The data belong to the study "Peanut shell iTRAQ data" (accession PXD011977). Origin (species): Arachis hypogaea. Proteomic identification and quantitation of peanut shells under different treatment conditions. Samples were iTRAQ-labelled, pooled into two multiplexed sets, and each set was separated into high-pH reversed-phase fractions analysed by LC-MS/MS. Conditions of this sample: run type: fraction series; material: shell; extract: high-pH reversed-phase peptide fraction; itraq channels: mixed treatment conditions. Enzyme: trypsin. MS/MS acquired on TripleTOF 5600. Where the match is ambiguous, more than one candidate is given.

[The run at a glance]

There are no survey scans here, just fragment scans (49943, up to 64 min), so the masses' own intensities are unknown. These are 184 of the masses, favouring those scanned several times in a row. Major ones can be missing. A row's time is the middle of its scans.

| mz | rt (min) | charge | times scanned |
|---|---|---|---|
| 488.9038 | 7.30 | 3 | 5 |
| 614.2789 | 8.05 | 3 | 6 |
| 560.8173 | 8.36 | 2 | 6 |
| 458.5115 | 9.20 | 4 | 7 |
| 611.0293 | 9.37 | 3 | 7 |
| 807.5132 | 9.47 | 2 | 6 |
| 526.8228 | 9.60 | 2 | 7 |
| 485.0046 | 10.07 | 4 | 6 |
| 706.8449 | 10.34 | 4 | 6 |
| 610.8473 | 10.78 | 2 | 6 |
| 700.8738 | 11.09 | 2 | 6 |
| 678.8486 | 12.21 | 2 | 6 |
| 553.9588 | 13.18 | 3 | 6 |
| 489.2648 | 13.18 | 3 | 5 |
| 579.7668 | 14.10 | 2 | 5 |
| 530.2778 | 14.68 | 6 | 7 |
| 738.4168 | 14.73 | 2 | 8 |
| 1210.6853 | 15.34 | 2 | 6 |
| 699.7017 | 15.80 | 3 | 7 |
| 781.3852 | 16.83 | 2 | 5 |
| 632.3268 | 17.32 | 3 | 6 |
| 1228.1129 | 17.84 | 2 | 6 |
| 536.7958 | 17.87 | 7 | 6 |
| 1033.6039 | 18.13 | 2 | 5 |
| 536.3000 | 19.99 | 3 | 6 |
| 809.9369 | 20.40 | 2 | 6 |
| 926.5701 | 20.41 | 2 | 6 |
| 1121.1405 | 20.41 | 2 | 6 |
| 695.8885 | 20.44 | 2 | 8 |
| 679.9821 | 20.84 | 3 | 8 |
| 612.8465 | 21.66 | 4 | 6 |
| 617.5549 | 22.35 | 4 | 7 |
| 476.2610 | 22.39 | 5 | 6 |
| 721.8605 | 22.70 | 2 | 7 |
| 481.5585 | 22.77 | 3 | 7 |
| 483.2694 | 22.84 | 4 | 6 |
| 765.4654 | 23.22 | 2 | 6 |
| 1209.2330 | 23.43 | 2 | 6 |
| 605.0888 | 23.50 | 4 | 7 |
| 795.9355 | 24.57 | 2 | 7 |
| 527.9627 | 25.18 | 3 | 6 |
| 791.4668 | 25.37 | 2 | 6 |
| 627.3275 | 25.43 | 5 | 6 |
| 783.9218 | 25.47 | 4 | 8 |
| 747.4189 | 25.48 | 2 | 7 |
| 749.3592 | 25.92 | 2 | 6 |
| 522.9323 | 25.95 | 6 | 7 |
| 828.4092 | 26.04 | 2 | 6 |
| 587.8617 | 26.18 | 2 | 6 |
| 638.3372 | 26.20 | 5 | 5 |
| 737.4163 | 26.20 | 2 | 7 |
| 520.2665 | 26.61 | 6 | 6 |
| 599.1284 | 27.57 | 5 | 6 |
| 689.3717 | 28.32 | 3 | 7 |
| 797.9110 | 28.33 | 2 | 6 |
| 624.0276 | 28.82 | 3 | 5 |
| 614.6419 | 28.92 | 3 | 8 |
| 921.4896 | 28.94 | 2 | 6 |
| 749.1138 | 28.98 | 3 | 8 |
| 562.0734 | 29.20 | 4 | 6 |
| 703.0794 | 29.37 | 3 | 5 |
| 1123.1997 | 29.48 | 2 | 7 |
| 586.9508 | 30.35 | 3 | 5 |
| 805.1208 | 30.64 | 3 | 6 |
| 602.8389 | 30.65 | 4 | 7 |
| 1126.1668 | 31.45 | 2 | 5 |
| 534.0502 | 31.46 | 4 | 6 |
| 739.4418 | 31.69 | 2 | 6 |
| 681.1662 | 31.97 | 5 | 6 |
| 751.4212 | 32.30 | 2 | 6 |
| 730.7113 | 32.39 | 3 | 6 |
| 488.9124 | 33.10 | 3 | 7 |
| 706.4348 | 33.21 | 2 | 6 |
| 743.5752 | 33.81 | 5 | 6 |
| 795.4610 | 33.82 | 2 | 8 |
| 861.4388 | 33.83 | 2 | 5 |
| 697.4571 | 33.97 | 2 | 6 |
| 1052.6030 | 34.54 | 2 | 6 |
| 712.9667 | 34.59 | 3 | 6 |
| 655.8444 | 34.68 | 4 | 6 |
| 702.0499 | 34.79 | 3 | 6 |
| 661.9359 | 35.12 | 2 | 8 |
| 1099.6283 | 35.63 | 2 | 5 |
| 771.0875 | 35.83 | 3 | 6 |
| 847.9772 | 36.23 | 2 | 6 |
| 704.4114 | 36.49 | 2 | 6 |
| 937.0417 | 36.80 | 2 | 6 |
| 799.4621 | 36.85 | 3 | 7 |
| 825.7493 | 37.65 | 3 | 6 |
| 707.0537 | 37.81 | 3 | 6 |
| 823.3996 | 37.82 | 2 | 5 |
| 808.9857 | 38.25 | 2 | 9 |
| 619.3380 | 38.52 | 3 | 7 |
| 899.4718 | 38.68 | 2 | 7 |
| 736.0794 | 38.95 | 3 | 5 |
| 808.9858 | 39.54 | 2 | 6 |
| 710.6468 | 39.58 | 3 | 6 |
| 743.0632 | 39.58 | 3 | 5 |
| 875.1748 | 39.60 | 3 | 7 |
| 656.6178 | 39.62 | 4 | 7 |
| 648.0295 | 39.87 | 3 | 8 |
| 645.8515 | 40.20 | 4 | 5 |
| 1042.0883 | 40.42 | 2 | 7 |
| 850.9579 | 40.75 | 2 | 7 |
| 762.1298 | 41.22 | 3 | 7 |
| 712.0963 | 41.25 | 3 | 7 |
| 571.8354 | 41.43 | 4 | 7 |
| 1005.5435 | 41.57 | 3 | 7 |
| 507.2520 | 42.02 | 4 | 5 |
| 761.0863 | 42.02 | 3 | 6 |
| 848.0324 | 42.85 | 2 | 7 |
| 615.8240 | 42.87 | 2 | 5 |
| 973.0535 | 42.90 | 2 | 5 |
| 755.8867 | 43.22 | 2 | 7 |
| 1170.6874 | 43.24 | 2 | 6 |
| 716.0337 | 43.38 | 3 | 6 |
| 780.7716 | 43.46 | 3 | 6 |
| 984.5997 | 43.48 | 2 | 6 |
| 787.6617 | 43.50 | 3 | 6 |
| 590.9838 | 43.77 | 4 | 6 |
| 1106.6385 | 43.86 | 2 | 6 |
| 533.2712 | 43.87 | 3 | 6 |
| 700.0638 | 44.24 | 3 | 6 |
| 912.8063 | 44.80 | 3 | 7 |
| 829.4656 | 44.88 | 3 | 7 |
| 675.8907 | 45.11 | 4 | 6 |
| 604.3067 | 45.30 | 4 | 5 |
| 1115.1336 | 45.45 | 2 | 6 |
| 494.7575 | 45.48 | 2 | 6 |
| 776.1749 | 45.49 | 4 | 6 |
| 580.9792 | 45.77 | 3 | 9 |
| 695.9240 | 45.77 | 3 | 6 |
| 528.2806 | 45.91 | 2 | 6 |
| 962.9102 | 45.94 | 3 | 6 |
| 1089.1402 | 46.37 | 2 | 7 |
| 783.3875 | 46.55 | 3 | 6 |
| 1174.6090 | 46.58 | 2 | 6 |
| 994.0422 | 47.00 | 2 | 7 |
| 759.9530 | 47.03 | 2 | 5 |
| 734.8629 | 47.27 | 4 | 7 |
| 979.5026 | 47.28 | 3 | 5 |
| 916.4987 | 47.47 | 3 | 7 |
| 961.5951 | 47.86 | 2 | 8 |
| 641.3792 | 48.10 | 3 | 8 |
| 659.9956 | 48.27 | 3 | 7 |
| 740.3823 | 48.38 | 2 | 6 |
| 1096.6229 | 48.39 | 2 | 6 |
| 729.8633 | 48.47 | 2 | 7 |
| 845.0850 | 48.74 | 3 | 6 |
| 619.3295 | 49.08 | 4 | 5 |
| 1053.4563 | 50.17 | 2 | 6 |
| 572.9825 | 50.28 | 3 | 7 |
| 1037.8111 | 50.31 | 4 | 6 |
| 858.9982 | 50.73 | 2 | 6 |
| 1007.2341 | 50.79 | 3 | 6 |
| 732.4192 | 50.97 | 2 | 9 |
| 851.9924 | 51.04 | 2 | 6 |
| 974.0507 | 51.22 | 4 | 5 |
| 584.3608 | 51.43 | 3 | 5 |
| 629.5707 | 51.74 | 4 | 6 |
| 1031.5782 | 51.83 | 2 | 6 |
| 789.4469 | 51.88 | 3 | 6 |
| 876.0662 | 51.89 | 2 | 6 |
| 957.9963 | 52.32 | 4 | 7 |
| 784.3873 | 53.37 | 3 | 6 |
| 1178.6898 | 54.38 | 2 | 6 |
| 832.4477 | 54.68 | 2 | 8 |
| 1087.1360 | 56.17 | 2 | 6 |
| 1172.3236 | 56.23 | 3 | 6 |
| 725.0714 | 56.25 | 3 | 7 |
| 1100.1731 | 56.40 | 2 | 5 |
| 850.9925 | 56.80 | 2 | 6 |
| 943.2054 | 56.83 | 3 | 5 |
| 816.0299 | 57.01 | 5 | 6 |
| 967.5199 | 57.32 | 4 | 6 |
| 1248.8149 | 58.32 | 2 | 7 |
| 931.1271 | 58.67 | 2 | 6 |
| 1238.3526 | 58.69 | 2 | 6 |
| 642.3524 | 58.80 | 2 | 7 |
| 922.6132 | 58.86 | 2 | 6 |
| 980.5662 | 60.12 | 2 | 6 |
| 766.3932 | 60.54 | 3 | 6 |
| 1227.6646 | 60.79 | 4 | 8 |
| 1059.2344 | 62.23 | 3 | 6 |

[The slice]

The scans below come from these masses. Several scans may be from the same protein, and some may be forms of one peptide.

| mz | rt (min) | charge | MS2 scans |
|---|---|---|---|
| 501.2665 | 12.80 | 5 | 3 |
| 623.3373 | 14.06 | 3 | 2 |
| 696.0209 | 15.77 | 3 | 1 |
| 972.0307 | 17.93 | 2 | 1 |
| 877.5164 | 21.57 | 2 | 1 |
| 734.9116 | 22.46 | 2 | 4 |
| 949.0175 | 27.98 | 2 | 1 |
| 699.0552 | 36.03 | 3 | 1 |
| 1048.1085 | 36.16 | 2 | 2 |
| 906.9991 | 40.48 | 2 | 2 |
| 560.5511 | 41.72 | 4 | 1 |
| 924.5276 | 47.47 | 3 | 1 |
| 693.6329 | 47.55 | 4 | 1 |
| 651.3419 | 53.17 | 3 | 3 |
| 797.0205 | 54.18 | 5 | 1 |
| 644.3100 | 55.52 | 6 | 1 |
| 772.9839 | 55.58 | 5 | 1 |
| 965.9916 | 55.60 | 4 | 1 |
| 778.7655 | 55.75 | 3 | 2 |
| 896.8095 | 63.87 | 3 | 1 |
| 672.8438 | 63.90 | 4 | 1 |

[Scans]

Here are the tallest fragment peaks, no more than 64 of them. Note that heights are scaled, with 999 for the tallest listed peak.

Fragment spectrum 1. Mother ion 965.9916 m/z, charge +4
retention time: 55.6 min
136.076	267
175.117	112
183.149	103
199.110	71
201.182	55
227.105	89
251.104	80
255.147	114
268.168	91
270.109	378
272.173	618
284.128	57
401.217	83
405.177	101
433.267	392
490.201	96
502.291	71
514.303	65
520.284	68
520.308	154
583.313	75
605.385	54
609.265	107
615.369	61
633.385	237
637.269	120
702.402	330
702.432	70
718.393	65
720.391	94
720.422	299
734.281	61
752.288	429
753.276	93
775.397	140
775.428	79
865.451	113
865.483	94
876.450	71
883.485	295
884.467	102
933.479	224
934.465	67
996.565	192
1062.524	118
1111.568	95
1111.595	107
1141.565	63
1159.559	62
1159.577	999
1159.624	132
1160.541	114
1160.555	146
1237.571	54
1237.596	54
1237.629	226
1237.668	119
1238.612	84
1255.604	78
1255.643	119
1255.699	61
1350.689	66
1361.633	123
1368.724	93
Putative IDs: {"(+304.21)-QSLSYLDGSLPGDYGFDPLGLSDPEGTGGFIEPR": "high"}
Protein: Chlorophyll a-b binding protein, chloroplastic (Ahy_A07g031002, A0A445C2K4)
Labelled peaks: 1159.577 -> y11; 272.173 -> y2; 433.267 -> b1; 270.109 -> int. PGD; 702.402 -> b4-H2O; 720.422 -> b4; 883.485 -> b5; 136.076 -> immonium Y; 633.385 -> b3; 1237.629 -> b9-H2O; 933.479 -> y9; 996.565 -> b6; 520.308 -> b2; 775.397 -> y7; 1361.633 -> y13; 1255.643 -> b9; 1062.524 -> y10; 255.147 -> y2-NH3; 175.117 -> y1; 1111.595 -> b7; 865.483 -> b5-H2O; 1368.724 -> b10; 268.168 -> int. LPG; 227.105 -> int. PE; 1238.612 -> b9-NH3; 401.217 -> y3; 251.104 -> int. SY; 583.313 -> int. PLGLSD; 199.110 -> int. PE-CO; 876.450 -> y8; 502.291 -> b2-H2O; 718.393 -> y6; 514.303 -> y4; 1141.565 -> y11-H2O; 615.369 -> b3-H2O; 605.385 -> a3

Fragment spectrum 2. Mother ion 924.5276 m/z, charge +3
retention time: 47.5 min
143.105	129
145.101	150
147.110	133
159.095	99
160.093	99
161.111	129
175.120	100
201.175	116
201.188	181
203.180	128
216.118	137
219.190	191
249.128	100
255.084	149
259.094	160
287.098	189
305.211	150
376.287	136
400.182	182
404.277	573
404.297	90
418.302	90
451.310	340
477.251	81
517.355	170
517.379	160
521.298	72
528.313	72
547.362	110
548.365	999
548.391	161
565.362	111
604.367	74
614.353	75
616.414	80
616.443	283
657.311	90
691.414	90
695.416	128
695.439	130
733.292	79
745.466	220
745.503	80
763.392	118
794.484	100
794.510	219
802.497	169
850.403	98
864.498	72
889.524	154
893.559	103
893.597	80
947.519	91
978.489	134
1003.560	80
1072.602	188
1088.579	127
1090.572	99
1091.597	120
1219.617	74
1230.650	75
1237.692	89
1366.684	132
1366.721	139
Putative IDs: {"(+304.21)-VIVEGSGGSFEIGGGDLVVFPK(+304.21)": "high"}
Protein: (S)-ureidoglycine aminohydrolase cupin domain-containing protein (Ahy_A05g023864, A0A445D4R0)
Labelled peaks: 548.365 -> y2; 404.277 -> b1; 451.310 -> y1; 616.443 -> b3; 745.466 -> b4; 794.510 -> y4; 287.098 -> int. GGGD; 1072.602 -> b9-H2O; 517.355 -> b2; 802.497 -> b5; 889.524 -> b6; 305.211 -> whole tag; 1366.721 -> b11; 376.287 -> a1; 695.439 -> y3; 893.559 -> y5; 1237.692 -> b10; 1003.560 -> b8

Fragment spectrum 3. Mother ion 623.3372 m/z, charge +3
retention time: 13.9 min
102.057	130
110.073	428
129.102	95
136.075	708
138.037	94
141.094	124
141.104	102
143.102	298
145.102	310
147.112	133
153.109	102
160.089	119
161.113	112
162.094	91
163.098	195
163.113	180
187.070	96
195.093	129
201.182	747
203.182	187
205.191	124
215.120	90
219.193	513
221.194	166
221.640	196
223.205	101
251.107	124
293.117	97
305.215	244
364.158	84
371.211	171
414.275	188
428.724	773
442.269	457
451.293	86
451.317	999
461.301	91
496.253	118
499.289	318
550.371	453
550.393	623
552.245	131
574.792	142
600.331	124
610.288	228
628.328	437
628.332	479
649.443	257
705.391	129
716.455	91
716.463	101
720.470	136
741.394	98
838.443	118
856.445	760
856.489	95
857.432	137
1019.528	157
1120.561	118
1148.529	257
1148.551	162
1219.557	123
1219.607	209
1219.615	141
Putative IDs: {"(+304.21)-HGEIDYEAVVK(+304.21)": "high"}
Protein: MHD domain-containing protein (Ahy_B06g079866, A0A444YGE5)
Labelled peaks: 451.317 -> y1; 428.724 -> b5(2+); 856.445 -> b5; 136.075 -> immonium Y; 550.393 -> y2; 628.332 -> b3; 442.269 -> b1; 110.073 -> immonium H; 499.289 -> b2; 649.443 -> y3; 610.288 -> b8(2+); 1219.607 -> b8; 221.640 -> b1(2+); 414.275 -> a1; 371.211 -> b4(2+); 1148.551 -> b7; 600.331 -> a3; 838.443 -> b5-H2O; 187.070 -> int. GE

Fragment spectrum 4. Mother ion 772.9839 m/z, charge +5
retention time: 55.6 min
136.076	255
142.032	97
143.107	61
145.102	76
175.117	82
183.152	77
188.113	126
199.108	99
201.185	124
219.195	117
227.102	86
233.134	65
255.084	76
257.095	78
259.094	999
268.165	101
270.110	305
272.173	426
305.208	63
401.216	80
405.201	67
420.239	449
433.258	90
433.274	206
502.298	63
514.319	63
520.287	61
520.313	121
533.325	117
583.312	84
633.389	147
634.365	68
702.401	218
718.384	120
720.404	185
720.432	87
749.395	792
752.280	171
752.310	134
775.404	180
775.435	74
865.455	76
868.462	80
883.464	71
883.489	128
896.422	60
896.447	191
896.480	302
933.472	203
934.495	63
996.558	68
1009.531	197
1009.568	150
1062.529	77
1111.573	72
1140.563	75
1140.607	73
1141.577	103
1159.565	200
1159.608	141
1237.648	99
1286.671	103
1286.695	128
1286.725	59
The same neutral mass as scan 1, at another charge and at about the same time. Recurring here: scan 1's y1, y2, y3, y6, y7, y9, y10 and y11.
Putative IDs: {"(+304.21)-QSLSYLDGSLPGDYGFDPLGLSDPEGTGGFIEPR": "fairly high"}
Protein: Chlorophyll a-b binding protein, chloroplastic (Ahy_A07g031002, A0A445C2K4)
Labelled peaks: 272.173 -> y2; 270.110 -> int. PGD; 136.076 -> immonium Y; 702.401 -> b4-H2O; 433.274 -> b1; 933.472 -> y9; 1159.565 -> y11; 775.404 -> y7; 633.389 -> b3; 883.489 -> b5; 520.313 -> b2; 718.384 -> y6; 1141.577 -> y11-H2O; 268.165 -> int. LPG; 1237.648 -> b9-H2O; 720.432 -> b4; 583.312 -> int. PLGLSD; 175.117 -> y1; 401.216 -> y3; 1062.529 -> y10; 865.455 -> b5-H2O; 1111.573 -> b7; 996.558 -> b6; 502.298 -> b2-H2O

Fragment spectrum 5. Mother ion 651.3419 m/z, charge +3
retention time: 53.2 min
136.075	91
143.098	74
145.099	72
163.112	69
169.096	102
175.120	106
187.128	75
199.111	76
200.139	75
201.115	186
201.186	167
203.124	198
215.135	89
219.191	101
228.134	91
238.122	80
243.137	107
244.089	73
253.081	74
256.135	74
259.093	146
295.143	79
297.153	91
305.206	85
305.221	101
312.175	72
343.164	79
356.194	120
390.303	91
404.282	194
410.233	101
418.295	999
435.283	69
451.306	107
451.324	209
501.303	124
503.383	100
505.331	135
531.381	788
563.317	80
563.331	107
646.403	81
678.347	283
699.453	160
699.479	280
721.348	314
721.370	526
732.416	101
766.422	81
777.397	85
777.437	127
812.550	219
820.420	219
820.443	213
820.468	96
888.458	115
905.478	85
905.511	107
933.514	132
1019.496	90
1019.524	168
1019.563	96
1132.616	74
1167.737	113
Putative IDs: {"(+304.21)-VSDDVINQVDQFLR": "high"}
Protein: R3H domain-containing protein (Ahy_B09g098772, A0A444XS05)
Labelled peaks: 721.370 -> b4; 678.347 -> y5; 820.443 -> b5; 404.282 -> b1; 1019.524 -> y8; 933.514 -> b6; 777.437 -> y6; 356.194 -> int. INQ; 888.458 -> y7-NH3; 563.331 -> y4; 175.120 -> y1; 905.478 -> y7; 343.164 -> int. QVD; 1132.616 -> y9

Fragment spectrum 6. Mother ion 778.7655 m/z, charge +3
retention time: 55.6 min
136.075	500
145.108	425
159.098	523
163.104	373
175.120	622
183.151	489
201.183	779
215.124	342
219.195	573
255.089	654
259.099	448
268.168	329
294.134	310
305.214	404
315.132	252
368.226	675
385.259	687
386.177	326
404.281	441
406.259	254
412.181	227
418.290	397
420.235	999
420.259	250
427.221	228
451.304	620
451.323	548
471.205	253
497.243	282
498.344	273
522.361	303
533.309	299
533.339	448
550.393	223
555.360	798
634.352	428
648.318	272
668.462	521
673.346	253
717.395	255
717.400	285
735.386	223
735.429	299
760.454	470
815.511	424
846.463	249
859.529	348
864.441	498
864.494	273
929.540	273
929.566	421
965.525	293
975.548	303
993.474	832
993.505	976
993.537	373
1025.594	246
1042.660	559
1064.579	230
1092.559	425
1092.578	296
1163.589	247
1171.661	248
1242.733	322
Putative IDs: {"(+304.21)-DLTTEEVAELNFLGLPIR": "high"}
Protein: C3H1-type domain-containing protein (Ahy_A01g002501, A0A445EQT6)
Labelled peaks: 420.235 -> b1; 993.505 -> b6; 555.360 -> y5; 385.259 -> y3; 368.226 -> y3-NH3; 175.120 -> y1; 1042.660 -> y9; 815.511 -> y7; 929.566 -> y8; 305.214 -> whole tag; 268.168 -> int. GLP; 1242.733 -> y11; 735.429 -> b4; 1092.578 -> b7; 717.400 -> b4-H2O; 498.344 -> y4; 846.463 -> b5-H2O; 1171.661 -> y10; 1163.589 -> b8; 1064.579 -> a7

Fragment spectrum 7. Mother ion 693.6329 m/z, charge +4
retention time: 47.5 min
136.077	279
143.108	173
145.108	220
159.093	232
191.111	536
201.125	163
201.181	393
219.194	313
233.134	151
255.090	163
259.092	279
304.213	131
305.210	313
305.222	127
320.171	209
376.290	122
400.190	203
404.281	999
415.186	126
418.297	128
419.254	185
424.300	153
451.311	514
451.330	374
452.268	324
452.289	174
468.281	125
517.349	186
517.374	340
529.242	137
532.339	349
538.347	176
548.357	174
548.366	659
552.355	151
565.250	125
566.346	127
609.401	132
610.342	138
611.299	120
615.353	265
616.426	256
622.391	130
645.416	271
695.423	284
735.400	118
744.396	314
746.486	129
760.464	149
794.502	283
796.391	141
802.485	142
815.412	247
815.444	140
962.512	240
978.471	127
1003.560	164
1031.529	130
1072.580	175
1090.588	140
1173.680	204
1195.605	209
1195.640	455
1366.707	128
The same neutral mass as scan 2, at another charge and at about the same time. Recurring here: that scan's b1, b5, b8, b11, y1, y2, y3 and y4.
Putative IDs: {"(+304.21)-VIVEGSGGSFEIGGGDLVVFPK(+304.21)": "fairly high"}
Protein: (S)-ureidoglycine aminohydrolase cupin domain-containing protein (Ahy_A05g023864, A0A445D4R0)
Labelled peaks: 404.281 -> b1; 548.366 -> y2; 451.311 -> y1; 517.374 -> b2; 305.210 -> whole tag; 695.423 -> y3; 794.502 -> y4; 616.426 -> b3; 1072.580 -> b9-H2O; 1003.560 -> b8; 802.485 -> b5; 1090.588 -> b9; 1366.707 -> b11; 376.290 -> a1

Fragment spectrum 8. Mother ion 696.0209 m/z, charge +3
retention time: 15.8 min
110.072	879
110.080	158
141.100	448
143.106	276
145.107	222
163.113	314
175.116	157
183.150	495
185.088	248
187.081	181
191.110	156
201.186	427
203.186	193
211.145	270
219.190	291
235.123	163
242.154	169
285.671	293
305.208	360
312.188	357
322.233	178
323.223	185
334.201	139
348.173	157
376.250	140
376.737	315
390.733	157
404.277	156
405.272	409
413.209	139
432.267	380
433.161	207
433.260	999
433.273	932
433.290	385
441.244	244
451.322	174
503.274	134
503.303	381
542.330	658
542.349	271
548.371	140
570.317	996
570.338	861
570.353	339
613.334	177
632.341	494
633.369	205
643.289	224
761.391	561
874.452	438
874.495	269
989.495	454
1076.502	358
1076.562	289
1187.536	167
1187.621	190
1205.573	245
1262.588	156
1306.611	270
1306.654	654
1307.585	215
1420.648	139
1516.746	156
Putative IDs: {"(+304.21)-QHPLTESDIEELQSR": "high"}
Protein: HTH La-type RNA-binding domain-containing protein (Ahy_B06g081673, A0A444YLL4)
Labelled peaks: 433.273 -> b1; 110.072 -> immonium H; 570.338 -> b2; 542.330 -> a2; 761.391 -> y6; 632.341 -> y5; 989.495 -> y8; 874.452 -> y7; 405.272 -> a1; 503.303 -> y4; 1076.502 -> y9; 285.671 -> b2(2+); 1306.611 -> y11; 1205.573 -> y10; 433.161 -> int. TESD; 1187.536 -> y10-H2O; 175.116 -> y1; 390.733 -> b4(2+); 1516.746 -> y13; 334.201 -> b3(2+)

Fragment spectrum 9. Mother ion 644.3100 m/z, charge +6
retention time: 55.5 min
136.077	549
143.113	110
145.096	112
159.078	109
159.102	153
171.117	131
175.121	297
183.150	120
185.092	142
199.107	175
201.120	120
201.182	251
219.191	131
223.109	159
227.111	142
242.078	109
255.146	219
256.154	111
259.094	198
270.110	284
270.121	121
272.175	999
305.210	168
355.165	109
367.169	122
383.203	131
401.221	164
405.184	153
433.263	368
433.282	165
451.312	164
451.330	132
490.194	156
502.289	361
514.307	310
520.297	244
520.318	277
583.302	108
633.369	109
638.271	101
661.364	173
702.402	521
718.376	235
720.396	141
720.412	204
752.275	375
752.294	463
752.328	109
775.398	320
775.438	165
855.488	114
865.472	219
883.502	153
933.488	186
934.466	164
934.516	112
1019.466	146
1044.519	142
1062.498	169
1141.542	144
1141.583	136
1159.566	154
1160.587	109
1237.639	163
The same neutral mass as scan 4, at another charge and at about the same time. Shared peaks include scan 4's b1, y1, y2, y3, y6, y7, y9 and y11.
Putative IDs: {"(+304.21)-QSLSYLDGSLPGDYGFDPLGLSDPEGTGGFIEPR": "fairly high"}
Protein: Chlorophyll a-b binding protein, chloroplastic (Ahy_A07g031002, A0A445C2K4)
Labelled peaks: 272.175 -> y2; 136.077 -> immonium Y; 702.402 -> b4-H2O; 433.263 -> b1; 502.289 -> b2-H2O; 775.398 -> y7; 514.307 -> y4; 175.121 -> y1; 520.297 -> b2; 718.376 -> y6; 255.146 -> y2-NH3; 865.472 -> b5-H2O; 720.412 -> b4; 933.488 -> y9; 661.364 -> y5; 1062.498 -> y10; 305.210 -> whole tag; 401.221 -> y3; 1237.639 -> b9-H2O; 490.194 -> int. PGDYG; 1159.566 -> y11; 1044.519 -> y10-H2O; 1141.583 -> y11-H2O; 383.203 -> y3-H2O; 583.302 -> int. PLGLSD

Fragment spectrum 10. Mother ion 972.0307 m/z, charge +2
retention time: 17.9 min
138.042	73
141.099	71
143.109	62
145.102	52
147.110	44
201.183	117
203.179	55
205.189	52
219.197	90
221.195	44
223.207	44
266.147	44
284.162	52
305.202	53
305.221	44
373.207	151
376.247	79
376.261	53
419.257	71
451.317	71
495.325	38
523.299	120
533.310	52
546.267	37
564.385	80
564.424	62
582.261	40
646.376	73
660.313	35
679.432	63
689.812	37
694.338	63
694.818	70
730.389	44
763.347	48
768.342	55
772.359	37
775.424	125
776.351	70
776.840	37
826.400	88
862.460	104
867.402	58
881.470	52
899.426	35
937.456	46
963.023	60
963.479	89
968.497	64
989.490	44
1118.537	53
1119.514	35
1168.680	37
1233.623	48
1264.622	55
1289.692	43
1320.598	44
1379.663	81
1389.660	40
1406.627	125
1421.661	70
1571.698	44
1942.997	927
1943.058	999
Putative IDs: {"(+304.21)-NNLESISSDDLK(+304.21)": "fairly high"}
Protein: Histidine--tRNA ligase, cytoplasmic (Ahy_A04g021479, A0A445DKF6)
Labelled peaks: 1943.058 -> p; 775.424 -> b4; 862.460 -> b5; 1379.663 -> b10; 646.376 -> b3; 419.257 -> b1; 451.317 -> y1; 679.432 -> y3; 963.023 -> p-H2O(2+); 1264.622 -> b9

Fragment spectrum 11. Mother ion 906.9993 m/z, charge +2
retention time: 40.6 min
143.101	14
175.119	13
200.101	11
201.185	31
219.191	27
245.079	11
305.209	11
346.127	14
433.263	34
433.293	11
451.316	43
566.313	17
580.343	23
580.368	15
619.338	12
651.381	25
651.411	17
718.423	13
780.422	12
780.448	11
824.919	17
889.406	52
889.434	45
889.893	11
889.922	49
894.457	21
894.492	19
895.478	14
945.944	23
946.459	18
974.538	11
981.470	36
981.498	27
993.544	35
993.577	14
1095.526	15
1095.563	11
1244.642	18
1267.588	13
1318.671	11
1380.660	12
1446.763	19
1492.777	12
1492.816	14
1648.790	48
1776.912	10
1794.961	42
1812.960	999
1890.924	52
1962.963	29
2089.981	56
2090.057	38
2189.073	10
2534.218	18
Putative IDs: none found

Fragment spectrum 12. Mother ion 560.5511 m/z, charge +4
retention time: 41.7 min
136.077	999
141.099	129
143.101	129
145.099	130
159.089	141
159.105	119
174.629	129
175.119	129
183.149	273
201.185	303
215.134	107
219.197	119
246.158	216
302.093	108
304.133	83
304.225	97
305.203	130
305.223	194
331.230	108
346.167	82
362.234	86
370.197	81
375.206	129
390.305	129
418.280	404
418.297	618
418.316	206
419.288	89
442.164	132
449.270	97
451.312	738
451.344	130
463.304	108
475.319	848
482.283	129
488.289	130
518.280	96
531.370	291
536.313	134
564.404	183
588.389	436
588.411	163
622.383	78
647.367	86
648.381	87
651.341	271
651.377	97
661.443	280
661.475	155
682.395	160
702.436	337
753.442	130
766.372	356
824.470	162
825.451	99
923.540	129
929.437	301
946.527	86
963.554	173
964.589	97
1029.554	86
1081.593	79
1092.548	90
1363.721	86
Putative IDs: {"(+304.21)-GSSFSSSTISAVAASLAHVR": "fairly high"}
Protein: Histidine--tRNA ligase, cytoplasmic (Ahy_A04g021479, A0A445DKF6)
Labelled peaks: 824.470 -> y8; 682.395 -> y6; 753.442 -> y7; 175.119 -> y1; 482.283 -> y4; 923.540 -> y9; 449.270 -> b2; 518.280 -> b3-H2O; 648.381 -> y13(2+); 362.234 -> b1; 1081.593 -> y11

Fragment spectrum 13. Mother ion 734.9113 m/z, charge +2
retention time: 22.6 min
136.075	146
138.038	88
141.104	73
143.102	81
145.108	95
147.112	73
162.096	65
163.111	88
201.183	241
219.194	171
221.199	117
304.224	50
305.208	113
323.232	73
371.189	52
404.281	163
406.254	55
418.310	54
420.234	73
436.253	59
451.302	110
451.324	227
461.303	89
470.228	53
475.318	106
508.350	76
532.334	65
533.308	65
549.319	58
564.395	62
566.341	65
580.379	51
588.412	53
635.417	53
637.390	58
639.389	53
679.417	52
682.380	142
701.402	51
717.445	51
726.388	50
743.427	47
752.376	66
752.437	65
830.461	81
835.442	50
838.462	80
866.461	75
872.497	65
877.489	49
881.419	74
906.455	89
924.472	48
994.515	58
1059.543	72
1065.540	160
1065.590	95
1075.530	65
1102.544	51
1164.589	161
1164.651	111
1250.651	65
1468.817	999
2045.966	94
Putative IDs: {"(+304.21)-VAEDAGNGK(+304.21)": "medium"}
Protein: DUF1639 family protein (Ahy_B05g076362, A0A444Z359), if the peptide is right
Labelled peaks: 451.324 -> y1; 404.281 -> b1; 1065.540 -> y8; 475.318 -> b2; 508.350 -> y2; 994.515 -> y7; 679.417 -> y4; 726.388 -> p-NH3(2+)

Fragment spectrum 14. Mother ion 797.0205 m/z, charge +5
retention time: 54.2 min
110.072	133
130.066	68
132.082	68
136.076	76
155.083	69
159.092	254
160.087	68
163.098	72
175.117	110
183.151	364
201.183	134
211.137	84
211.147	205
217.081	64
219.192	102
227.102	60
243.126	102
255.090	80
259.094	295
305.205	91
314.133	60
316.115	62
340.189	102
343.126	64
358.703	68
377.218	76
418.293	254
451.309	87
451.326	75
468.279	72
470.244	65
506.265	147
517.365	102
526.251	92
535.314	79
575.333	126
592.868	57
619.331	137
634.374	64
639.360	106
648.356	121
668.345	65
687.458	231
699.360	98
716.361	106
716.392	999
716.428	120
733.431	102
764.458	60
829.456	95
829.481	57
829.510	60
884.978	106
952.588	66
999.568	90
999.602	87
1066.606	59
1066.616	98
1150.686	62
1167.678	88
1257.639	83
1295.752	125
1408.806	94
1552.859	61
Putative IDs: {"(+304.21)-IVGLHQNTQIGSTDITDTWEPLEEGLLPLETTR": "high"}
Protein: DNA/RNA-binding protein Alba-like domain-containing protein (Ahy_A06g026196, A0A445CJR0)
Labelled peaks: 716.392 -> y6; 259.094 -> int. EE; 159.092 -> immonium W; 418.293 -> b1; 687.458 -> b4; 506.265 -> y4; 619.331 -> y5; 110.072 -> immonium H; 575.333 -> b8-H2O(2+); 1295.752 -> b9; 175.117 -> y1; 639.360 -> b9-H2O(2+); 884.978 -> b14(2+); 340.189 -> int. EPL; 517.365 -> b2; 733.431 -> b11(2+); 699.360 -> y6-NH3; 1066.616 -> b7; 1408.806 -> b10; 526.251 -> int. PLEEG; 999.568 -> y9; 1167.678 -> b8; 1257.639 -> b20(2+); 377.218 -> y3; 468.279 -> b6-NH3(2+); 358.703 -> y6(2+); 952.588 -> b6; 217.081 -> int. TD; 316.115 -> int. EEG; 1552.859 -> b12; 227.102 -> int. EP; 829.481 -> y7

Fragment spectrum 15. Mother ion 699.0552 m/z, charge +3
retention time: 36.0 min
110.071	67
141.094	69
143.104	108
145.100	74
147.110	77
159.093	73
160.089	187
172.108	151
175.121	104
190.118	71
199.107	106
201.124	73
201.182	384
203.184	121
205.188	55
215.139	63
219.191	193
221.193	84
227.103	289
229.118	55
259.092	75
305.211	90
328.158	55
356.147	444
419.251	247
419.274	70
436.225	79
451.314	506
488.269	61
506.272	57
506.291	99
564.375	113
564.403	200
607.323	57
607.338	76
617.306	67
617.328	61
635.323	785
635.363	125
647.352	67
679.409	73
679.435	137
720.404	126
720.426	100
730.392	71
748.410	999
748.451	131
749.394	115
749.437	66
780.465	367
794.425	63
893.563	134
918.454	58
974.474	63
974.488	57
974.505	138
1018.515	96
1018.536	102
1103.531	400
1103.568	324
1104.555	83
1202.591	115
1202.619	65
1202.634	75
Putative IDs: {"(+304.21)-NSELPEEVITDLK(+304.21)": "high"}
Protein: AIG1-type G domain-containing protein (Ahy_A02g007260, A0A445EC73)
Labelled peaks: 748.410 -> b4; 635.323 -> b3; 451.314 -> y1; 356.147 -> int. PEE; 780.465 -> y4; 1103.568 -> b7; 227.103 -> int. PE; 419.251 -> b1; 564.403 -> y2; 974.505 -> b6; 679.435 -> y3; 893.563 -> y5; 199.107 -> int. PE-CO; 506.291 -> b2; 305.211 -> whole tag; 607.338 -> a3; 259.092 -> int. EE; 201.124 -> int. EV-CO; 730.392 -> b4-H2O; 1202.619 -> b8; 215.139 -> int. IT; 617.328 -> b3-H2O; 488.269 -> b2-H2O; 229.118 -> int. EV

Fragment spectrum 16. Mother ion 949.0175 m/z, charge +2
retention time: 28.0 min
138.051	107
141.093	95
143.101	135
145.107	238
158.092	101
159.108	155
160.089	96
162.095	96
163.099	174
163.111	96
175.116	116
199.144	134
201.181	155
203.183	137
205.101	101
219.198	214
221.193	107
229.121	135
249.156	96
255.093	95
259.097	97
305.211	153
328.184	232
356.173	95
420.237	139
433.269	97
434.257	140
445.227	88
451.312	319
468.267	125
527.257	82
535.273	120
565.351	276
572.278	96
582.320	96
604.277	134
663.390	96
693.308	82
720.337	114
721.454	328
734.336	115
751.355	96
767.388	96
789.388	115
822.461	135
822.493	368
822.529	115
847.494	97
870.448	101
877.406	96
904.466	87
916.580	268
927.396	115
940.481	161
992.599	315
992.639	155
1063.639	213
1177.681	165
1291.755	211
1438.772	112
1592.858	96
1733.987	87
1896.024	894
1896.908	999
Putative IDs: {"LDVMFNNAGITGVNK(+304.21)": "high"}
Protein: Secoisolariciresinol dehydrogenase (Ahy_A08g040601, A0A445BZQ3)
Labelled peaks: 822.493 -> y5; 721.454 -> y4; 451.312 -> y1; 992.599 -> y7; 565.351 -> y2; 328.184 -> b3; 1063.639 -> y8; 1177.681 -> y9; 940.481 -> p-NH3(2+); 305.211 -> whole tag; 229.121 -> b2; 720.337 -> b6; 1438.772 -> y11

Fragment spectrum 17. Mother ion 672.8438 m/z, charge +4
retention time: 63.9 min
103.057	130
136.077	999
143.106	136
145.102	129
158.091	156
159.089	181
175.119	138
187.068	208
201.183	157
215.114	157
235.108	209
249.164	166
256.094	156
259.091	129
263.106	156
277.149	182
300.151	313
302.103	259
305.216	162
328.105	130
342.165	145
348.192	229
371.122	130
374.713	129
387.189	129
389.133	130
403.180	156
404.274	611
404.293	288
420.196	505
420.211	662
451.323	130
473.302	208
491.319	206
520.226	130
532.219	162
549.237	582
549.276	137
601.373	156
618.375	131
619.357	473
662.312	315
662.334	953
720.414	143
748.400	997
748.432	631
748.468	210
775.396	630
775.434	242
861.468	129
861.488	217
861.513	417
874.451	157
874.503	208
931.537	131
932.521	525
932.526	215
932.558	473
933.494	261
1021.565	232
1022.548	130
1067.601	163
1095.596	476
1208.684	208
Putative IDs: {"(+304.21)-VSQELAYLASDADFVILEGMGR": "high"}
Protein: Damage-control phosphatase ARMT1-like metal-binding domain-containing protein (Ahy_B05g074163, A0A444YYF0)
Labelled peaks: 136.077 -> immonium Y; 748.400 -> b4; 662.334 -> y6; 775.396 -> y7; 404.274 -> b1; 549.237 -> y5; 420.196 -> y4; 1095.596 -> b7; 619.357 -> b3; 300.151 -> int. LEG; 1021.565 -> y9; 348.192 -> int. LAY; 861.488 -> b5; 932.526 -> b6; 235.108 -> int. AY; 1208.684 -> b8; 473.302 -> b2-H2O; 491.319 -> b2; 1067.601 -> a7; 532.219 -> y5-NH3; 215.114 -> y2-NH3; 158.091 -> y1-NH3; 403.180 -> y4-NH3; 720.414 -> a4; 175.119 -> y1

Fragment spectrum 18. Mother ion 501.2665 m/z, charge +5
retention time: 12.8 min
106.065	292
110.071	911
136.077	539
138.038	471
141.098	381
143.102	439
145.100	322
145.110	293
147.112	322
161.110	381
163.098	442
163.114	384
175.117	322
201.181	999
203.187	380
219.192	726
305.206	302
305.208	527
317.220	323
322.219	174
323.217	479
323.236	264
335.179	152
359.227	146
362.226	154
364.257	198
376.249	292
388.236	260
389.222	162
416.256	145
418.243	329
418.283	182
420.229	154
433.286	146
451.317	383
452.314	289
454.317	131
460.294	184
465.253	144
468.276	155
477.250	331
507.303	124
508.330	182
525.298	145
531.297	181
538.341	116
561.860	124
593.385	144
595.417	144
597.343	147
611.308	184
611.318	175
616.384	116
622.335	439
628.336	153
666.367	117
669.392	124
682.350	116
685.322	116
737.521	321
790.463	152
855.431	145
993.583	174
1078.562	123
Putative IDs: no confident match

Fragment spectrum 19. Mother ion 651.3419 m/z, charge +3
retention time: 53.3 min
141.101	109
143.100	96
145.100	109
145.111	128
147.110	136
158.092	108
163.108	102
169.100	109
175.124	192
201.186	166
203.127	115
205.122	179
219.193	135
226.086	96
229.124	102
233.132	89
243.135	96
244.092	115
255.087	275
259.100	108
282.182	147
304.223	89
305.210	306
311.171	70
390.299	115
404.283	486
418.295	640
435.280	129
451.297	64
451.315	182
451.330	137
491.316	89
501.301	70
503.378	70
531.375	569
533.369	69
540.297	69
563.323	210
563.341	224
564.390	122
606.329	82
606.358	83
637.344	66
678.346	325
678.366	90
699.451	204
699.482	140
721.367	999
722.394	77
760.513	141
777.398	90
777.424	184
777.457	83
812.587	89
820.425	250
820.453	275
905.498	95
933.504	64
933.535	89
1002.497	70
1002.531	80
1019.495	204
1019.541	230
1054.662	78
The same precursor as scan 5 and at about the same time. Shared peaks include that scan's b1, b4, b5, b6, y4, y6, y7 and y8.
Putative IDs: {"(+304.21)-VSDDVINQVDQFLR": "high"}
Protein: R3H domain-containing protein (Ahy_B09g098772, A0A444XS05)
Labelled peaks: 721.367 -> b4; 404.283 -> b1; 820.425 -> b5; 1019.541 -> y8; 563.323 -> y4; 777.424 -> y6; 435.280 -> y3; 158.092 -> y1-NH3; 905.498 -> y7; 678.366 -> y5; 491.316 -> b2; 606.329 -> b3; 1002.497 -> y8-NH3; 933.504 -> b6

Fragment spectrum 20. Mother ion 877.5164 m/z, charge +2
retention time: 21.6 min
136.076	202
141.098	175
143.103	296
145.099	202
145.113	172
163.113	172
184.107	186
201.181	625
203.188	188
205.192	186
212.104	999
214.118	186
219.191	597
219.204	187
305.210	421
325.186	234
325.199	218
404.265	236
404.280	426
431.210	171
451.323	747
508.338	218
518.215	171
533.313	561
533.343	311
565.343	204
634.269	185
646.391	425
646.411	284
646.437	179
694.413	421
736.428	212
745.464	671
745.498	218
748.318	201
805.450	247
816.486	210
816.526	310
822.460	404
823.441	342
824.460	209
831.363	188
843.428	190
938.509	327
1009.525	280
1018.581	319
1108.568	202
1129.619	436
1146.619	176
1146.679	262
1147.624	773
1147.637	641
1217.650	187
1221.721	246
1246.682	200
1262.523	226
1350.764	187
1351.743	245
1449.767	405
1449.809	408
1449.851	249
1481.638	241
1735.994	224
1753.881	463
Putative IDs: {"(+304.21)-VELVASDEVGK(+304.21)": "high"}
Protein: AIG1-type G domain-containing protein (Ahy_A02g007260, A0A445EC73)
Labelled peaks: 1147.624 -> b8; 451.323 -> y1; 745.464 -> b4; 533.313 -> b2; 1129.619 -> b8-H2O; 404.280 -> b1; 938.509 -> y6; 1018.581 -> b7; 816.526 -> b5; 646.411 -> b3; 1221.721 -> y9; 508.338 -> y2; 1246.682 -> b9; 1350.764 -> y10

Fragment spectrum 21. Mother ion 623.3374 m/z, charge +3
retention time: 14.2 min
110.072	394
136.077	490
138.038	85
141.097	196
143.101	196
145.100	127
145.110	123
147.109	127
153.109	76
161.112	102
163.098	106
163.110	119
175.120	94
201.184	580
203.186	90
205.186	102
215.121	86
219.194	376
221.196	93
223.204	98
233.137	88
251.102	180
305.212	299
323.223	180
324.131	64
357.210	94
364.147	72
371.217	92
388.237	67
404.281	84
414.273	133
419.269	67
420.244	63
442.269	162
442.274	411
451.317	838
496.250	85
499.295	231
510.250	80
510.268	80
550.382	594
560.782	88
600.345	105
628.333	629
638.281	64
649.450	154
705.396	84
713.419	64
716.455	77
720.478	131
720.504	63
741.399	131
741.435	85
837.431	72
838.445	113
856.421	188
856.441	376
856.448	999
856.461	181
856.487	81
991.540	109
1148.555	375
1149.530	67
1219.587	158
Same precursor as scan 3 and at about the same time. Recurring here: scan 3's b3, b4(2+), b5, b7, b8, y1, y2 and y3.
Putative IDs: {"(+304.21)-HGEIDYEAVVK(+304.21)": "high"}
Protein: MHD domain-containing protein (Ahy_B06g079866, A0A444YGE5)
Labelled peaks: 856.448 -> b5; 451.317 -> y1; 628.333 -> b3; 550.382 -> y2; 136.077 -> immonium Y; 442.274 -> b1; 110.072 -> immonium H; 1148.555 -> b7; 305.212 -> whole tag; 499.295 -> b2; 1219.587 -> b8; 649.450 -> y3; 414.273 -> a1; 838.445 -> b5-H2O; 600.345 -> a3; 371.217 -> b4(2+); 510.250 -> b6(2+); 720.504 -> y4

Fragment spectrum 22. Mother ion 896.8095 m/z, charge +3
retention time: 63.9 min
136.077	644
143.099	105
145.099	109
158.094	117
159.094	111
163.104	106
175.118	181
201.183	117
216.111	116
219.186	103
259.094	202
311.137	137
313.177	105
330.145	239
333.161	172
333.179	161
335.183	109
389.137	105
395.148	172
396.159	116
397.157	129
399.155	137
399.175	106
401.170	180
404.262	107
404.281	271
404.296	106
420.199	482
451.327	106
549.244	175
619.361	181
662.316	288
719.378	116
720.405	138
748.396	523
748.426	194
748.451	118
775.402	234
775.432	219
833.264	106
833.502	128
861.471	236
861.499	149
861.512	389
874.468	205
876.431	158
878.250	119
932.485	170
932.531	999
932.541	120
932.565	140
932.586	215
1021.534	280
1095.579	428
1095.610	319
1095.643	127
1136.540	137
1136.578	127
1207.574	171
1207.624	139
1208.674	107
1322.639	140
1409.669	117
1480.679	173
Same neutral mass as scan 17, at another charge and at about the same time. The peaks in common include that scan's b5, b6, b7, b8, y1, y4, y5 and y7.
Putative IDs: {"(+304.21)-VSQELAYLASDADFVILEGMGR": "high"}
Protein: Damage-control phosphatase ARMT1-like metal-binding domain-containing protein (Ahy_B05g074163, A0A444YYF0)
Labelled peaks: 932.531 -> b6; 136.077 -> immonium Y; 420.199 -> y4; 1095.610 -> b7; 1021.534 -> y9; 404.281 -> b1; 775.402 -> y7; 874.468 -> y8; 748.426 -> b4; 175.118 -> y1; 619.361 -> b3; 549.244 -> y5; 861.499 -> b5; 1322.639 -> y12; 1207.624 -> y11; 833.502 -> a5; 1136.578 -> y10; 158.094 -> y1-NH3; 1409.669 -> y13; 1208.674 -> b8

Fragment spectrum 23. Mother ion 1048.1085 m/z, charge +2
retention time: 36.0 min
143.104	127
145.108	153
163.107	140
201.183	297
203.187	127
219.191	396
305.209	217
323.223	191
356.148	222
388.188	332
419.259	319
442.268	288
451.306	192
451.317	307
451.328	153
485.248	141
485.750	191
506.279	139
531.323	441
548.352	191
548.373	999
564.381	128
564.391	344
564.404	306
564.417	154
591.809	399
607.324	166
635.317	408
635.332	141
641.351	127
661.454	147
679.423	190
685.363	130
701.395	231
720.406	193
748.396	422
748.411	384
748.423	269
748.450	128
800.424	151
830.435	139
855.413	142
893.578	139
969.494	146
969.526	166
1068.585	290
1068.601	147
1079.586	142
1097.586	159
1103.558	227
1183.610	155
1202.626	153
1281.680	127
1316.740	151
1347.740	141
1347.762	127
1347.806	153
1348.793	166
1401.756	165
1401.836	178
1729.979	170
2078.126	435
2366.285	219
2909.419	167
Same neutral mass as scan 15, in a different charge state and at about the same time. The peaks in common include that scan's b3, b4, b7, b8, y1, y2, y3 and y5.
Putative IDs: {"(+304.21)-NSELPEEVITDLK(+304.21)": "high"}
Protein: AIG1-type G domain-containing protein (Ahy_A02g007260, A0A445EC73)
Labelled peaks: 748.411 -> b4; 419.259 -> b1; 451.317 -> y1; 564.404 -> y2; 1103.558 -> b7; 679.423 -> y3; 607.324 -> a3; 1202.626 -> b8; 635.332 -> b3; 506.279 -> b2; 893.578 -> y5; 1347.762 -> y9

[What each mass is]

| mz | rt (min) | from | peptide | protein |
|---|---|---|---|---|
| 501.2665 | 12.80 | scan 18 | unknown | - |
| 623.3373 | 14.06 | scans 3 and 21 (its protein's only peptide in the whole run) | (+304.21)-HGEIDYEAVVK(+304.21) | MHD domain-containing protein (A0A444YGE5) (rests on one peptide) |
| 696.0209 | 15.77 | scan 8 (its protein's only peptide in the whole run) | (+304.21)-QHPLTESDIEELQSR | HTH La-type RNA-binding domain-containing protein (A0A444YLL4) (rests on one peptide) |
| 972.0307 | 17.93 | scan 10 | (+304.21)-NNLESISSDDLK(+304.21) | Histidine--tRNA ligase, cytoplasmic (A0A445DKF6) |
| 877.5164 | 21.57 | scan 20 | (+304.21)-VELVASDEVGK(+304.21) | AIG1-type G domain-containing protein (A0A445EC73) |
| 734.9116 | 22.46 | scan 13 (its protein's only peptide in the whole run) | (+304.21)-VAEDAGNGK(+304.21) (uncertain) | DUF1639 family protein (A0A444Z359), if the peptide is right (rests on one peptide) |
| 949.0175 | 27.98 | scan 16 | LDVMFNNAGITGVNK(+304.21) | Secoisolariciresinol dehydrogenase (A0A445BZQ3) |
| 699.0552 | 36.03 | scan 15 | (+304.21)-NSELPEEVITDLK(+304.21) | AIG1-type G domain-containing protein (A0A445EC73) |
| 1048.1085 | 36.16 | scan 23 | (+304.21)-NSELPEEVITDLK(+304.21) | AIG1-type G domain-containing protein (A0A445EC73) |
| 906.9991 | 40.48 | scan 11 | unknown | - |
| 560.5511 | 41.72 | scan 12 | (+304.21)-GSSFSSSTISAVAASLAHVR | Histidine--tRNA ligase, cytoplasmic (A0A445DKF6) |
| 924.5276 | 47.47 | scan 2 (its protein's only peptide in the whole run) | (+304.21)-VIVEGSGGSFEIGGGDLVVFPK(+304.21) | (S)-ureidoglycine aminohydrolase cupin domain-containing protein (A0A445D4R0) (rests on one peptide) |
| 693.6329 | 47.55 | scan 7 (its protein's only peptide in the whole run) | (+304.21)-VIVEGSGGSFEIGGGDLVVFPK(+304.21) | (S)-ureidoglycine aminohydrolase cupin domain-containing protein (A0A445D4R0) (rests on one peptide) |
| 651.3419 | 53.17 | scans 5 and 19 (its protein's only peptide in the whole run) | (+304.21)-VSDDVINQVDQFLR | R3H domain-containing protein (A0A444XS05) (rests on one peptide) |
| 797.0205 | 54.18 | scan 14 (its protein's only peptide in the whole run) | (+304.21)-IVGLHQNTQIGSTDITDTWEPLEEGLLPLETTR | DNA/RNA-binding protein Alba-like domain-containing protein (A0A445CJR0) (rests on one peptide) |
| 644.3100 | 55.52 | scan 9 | (+304.21)-QSLSYLDGSLPGDYGFDPLGLSDPEGTGGFIEPR | Chlorophyll a-b binding protein, chloroplastic (A0A445C2K4) |
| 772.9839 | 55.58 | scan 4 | (+304.21)-QSLSYLDGSLPGDYGFDPLGLSDPEGTGGFIEPR | Chlorophyll a-b binding protein, chloroplastic (A0A445C2K4) |
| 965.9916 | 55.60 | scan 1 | (+304.21)-QSLSYLDGSLPGDYGFDPLGLSDPEGTGGFIEPR | Chlorophyll a-b binding protein, chloroplastic (A0A445C2K4) |
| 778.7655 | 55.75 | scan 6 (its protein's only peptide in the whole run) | (+304.21)-DLTTEEVAELNFLGLPIR | C3H1-type domain-containing protein (A0A445EQT6) (rests on one peptide) |
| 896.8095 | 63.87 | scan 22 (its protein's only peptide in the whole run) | (+304.21)-VSQELAYLASDADFVILEGMGR | Damage-control phosphatase ARMT1-like metal-binding domain-containing protein (A0A444YYF0) (rests on one peptide) |
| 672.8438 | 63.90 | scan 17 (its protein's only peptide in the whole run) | (+304.21)-VSQELAYLASDADFVILEGMGR | Damage-control phosphatase ARMT1-like metal-binding domain-containing protein (A0A444YYF0) (rests on one peptide) |

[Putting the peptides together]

- Scans 10 and 12: 2 peptides of Histidine--tRNA ligase, cytoplasmic (Ahy_A04g021479, A0A445DKF6). These scans cover residues 13-32 and 271-282 of its 875 residues.
- Scans 15, 20 and 23: 2 peptides of AIG1-type G domain-containing protein (Ahy_A02g007260, A0A445EC73). These scans cover residues 78-88 and 260-272 of its 1204 residues.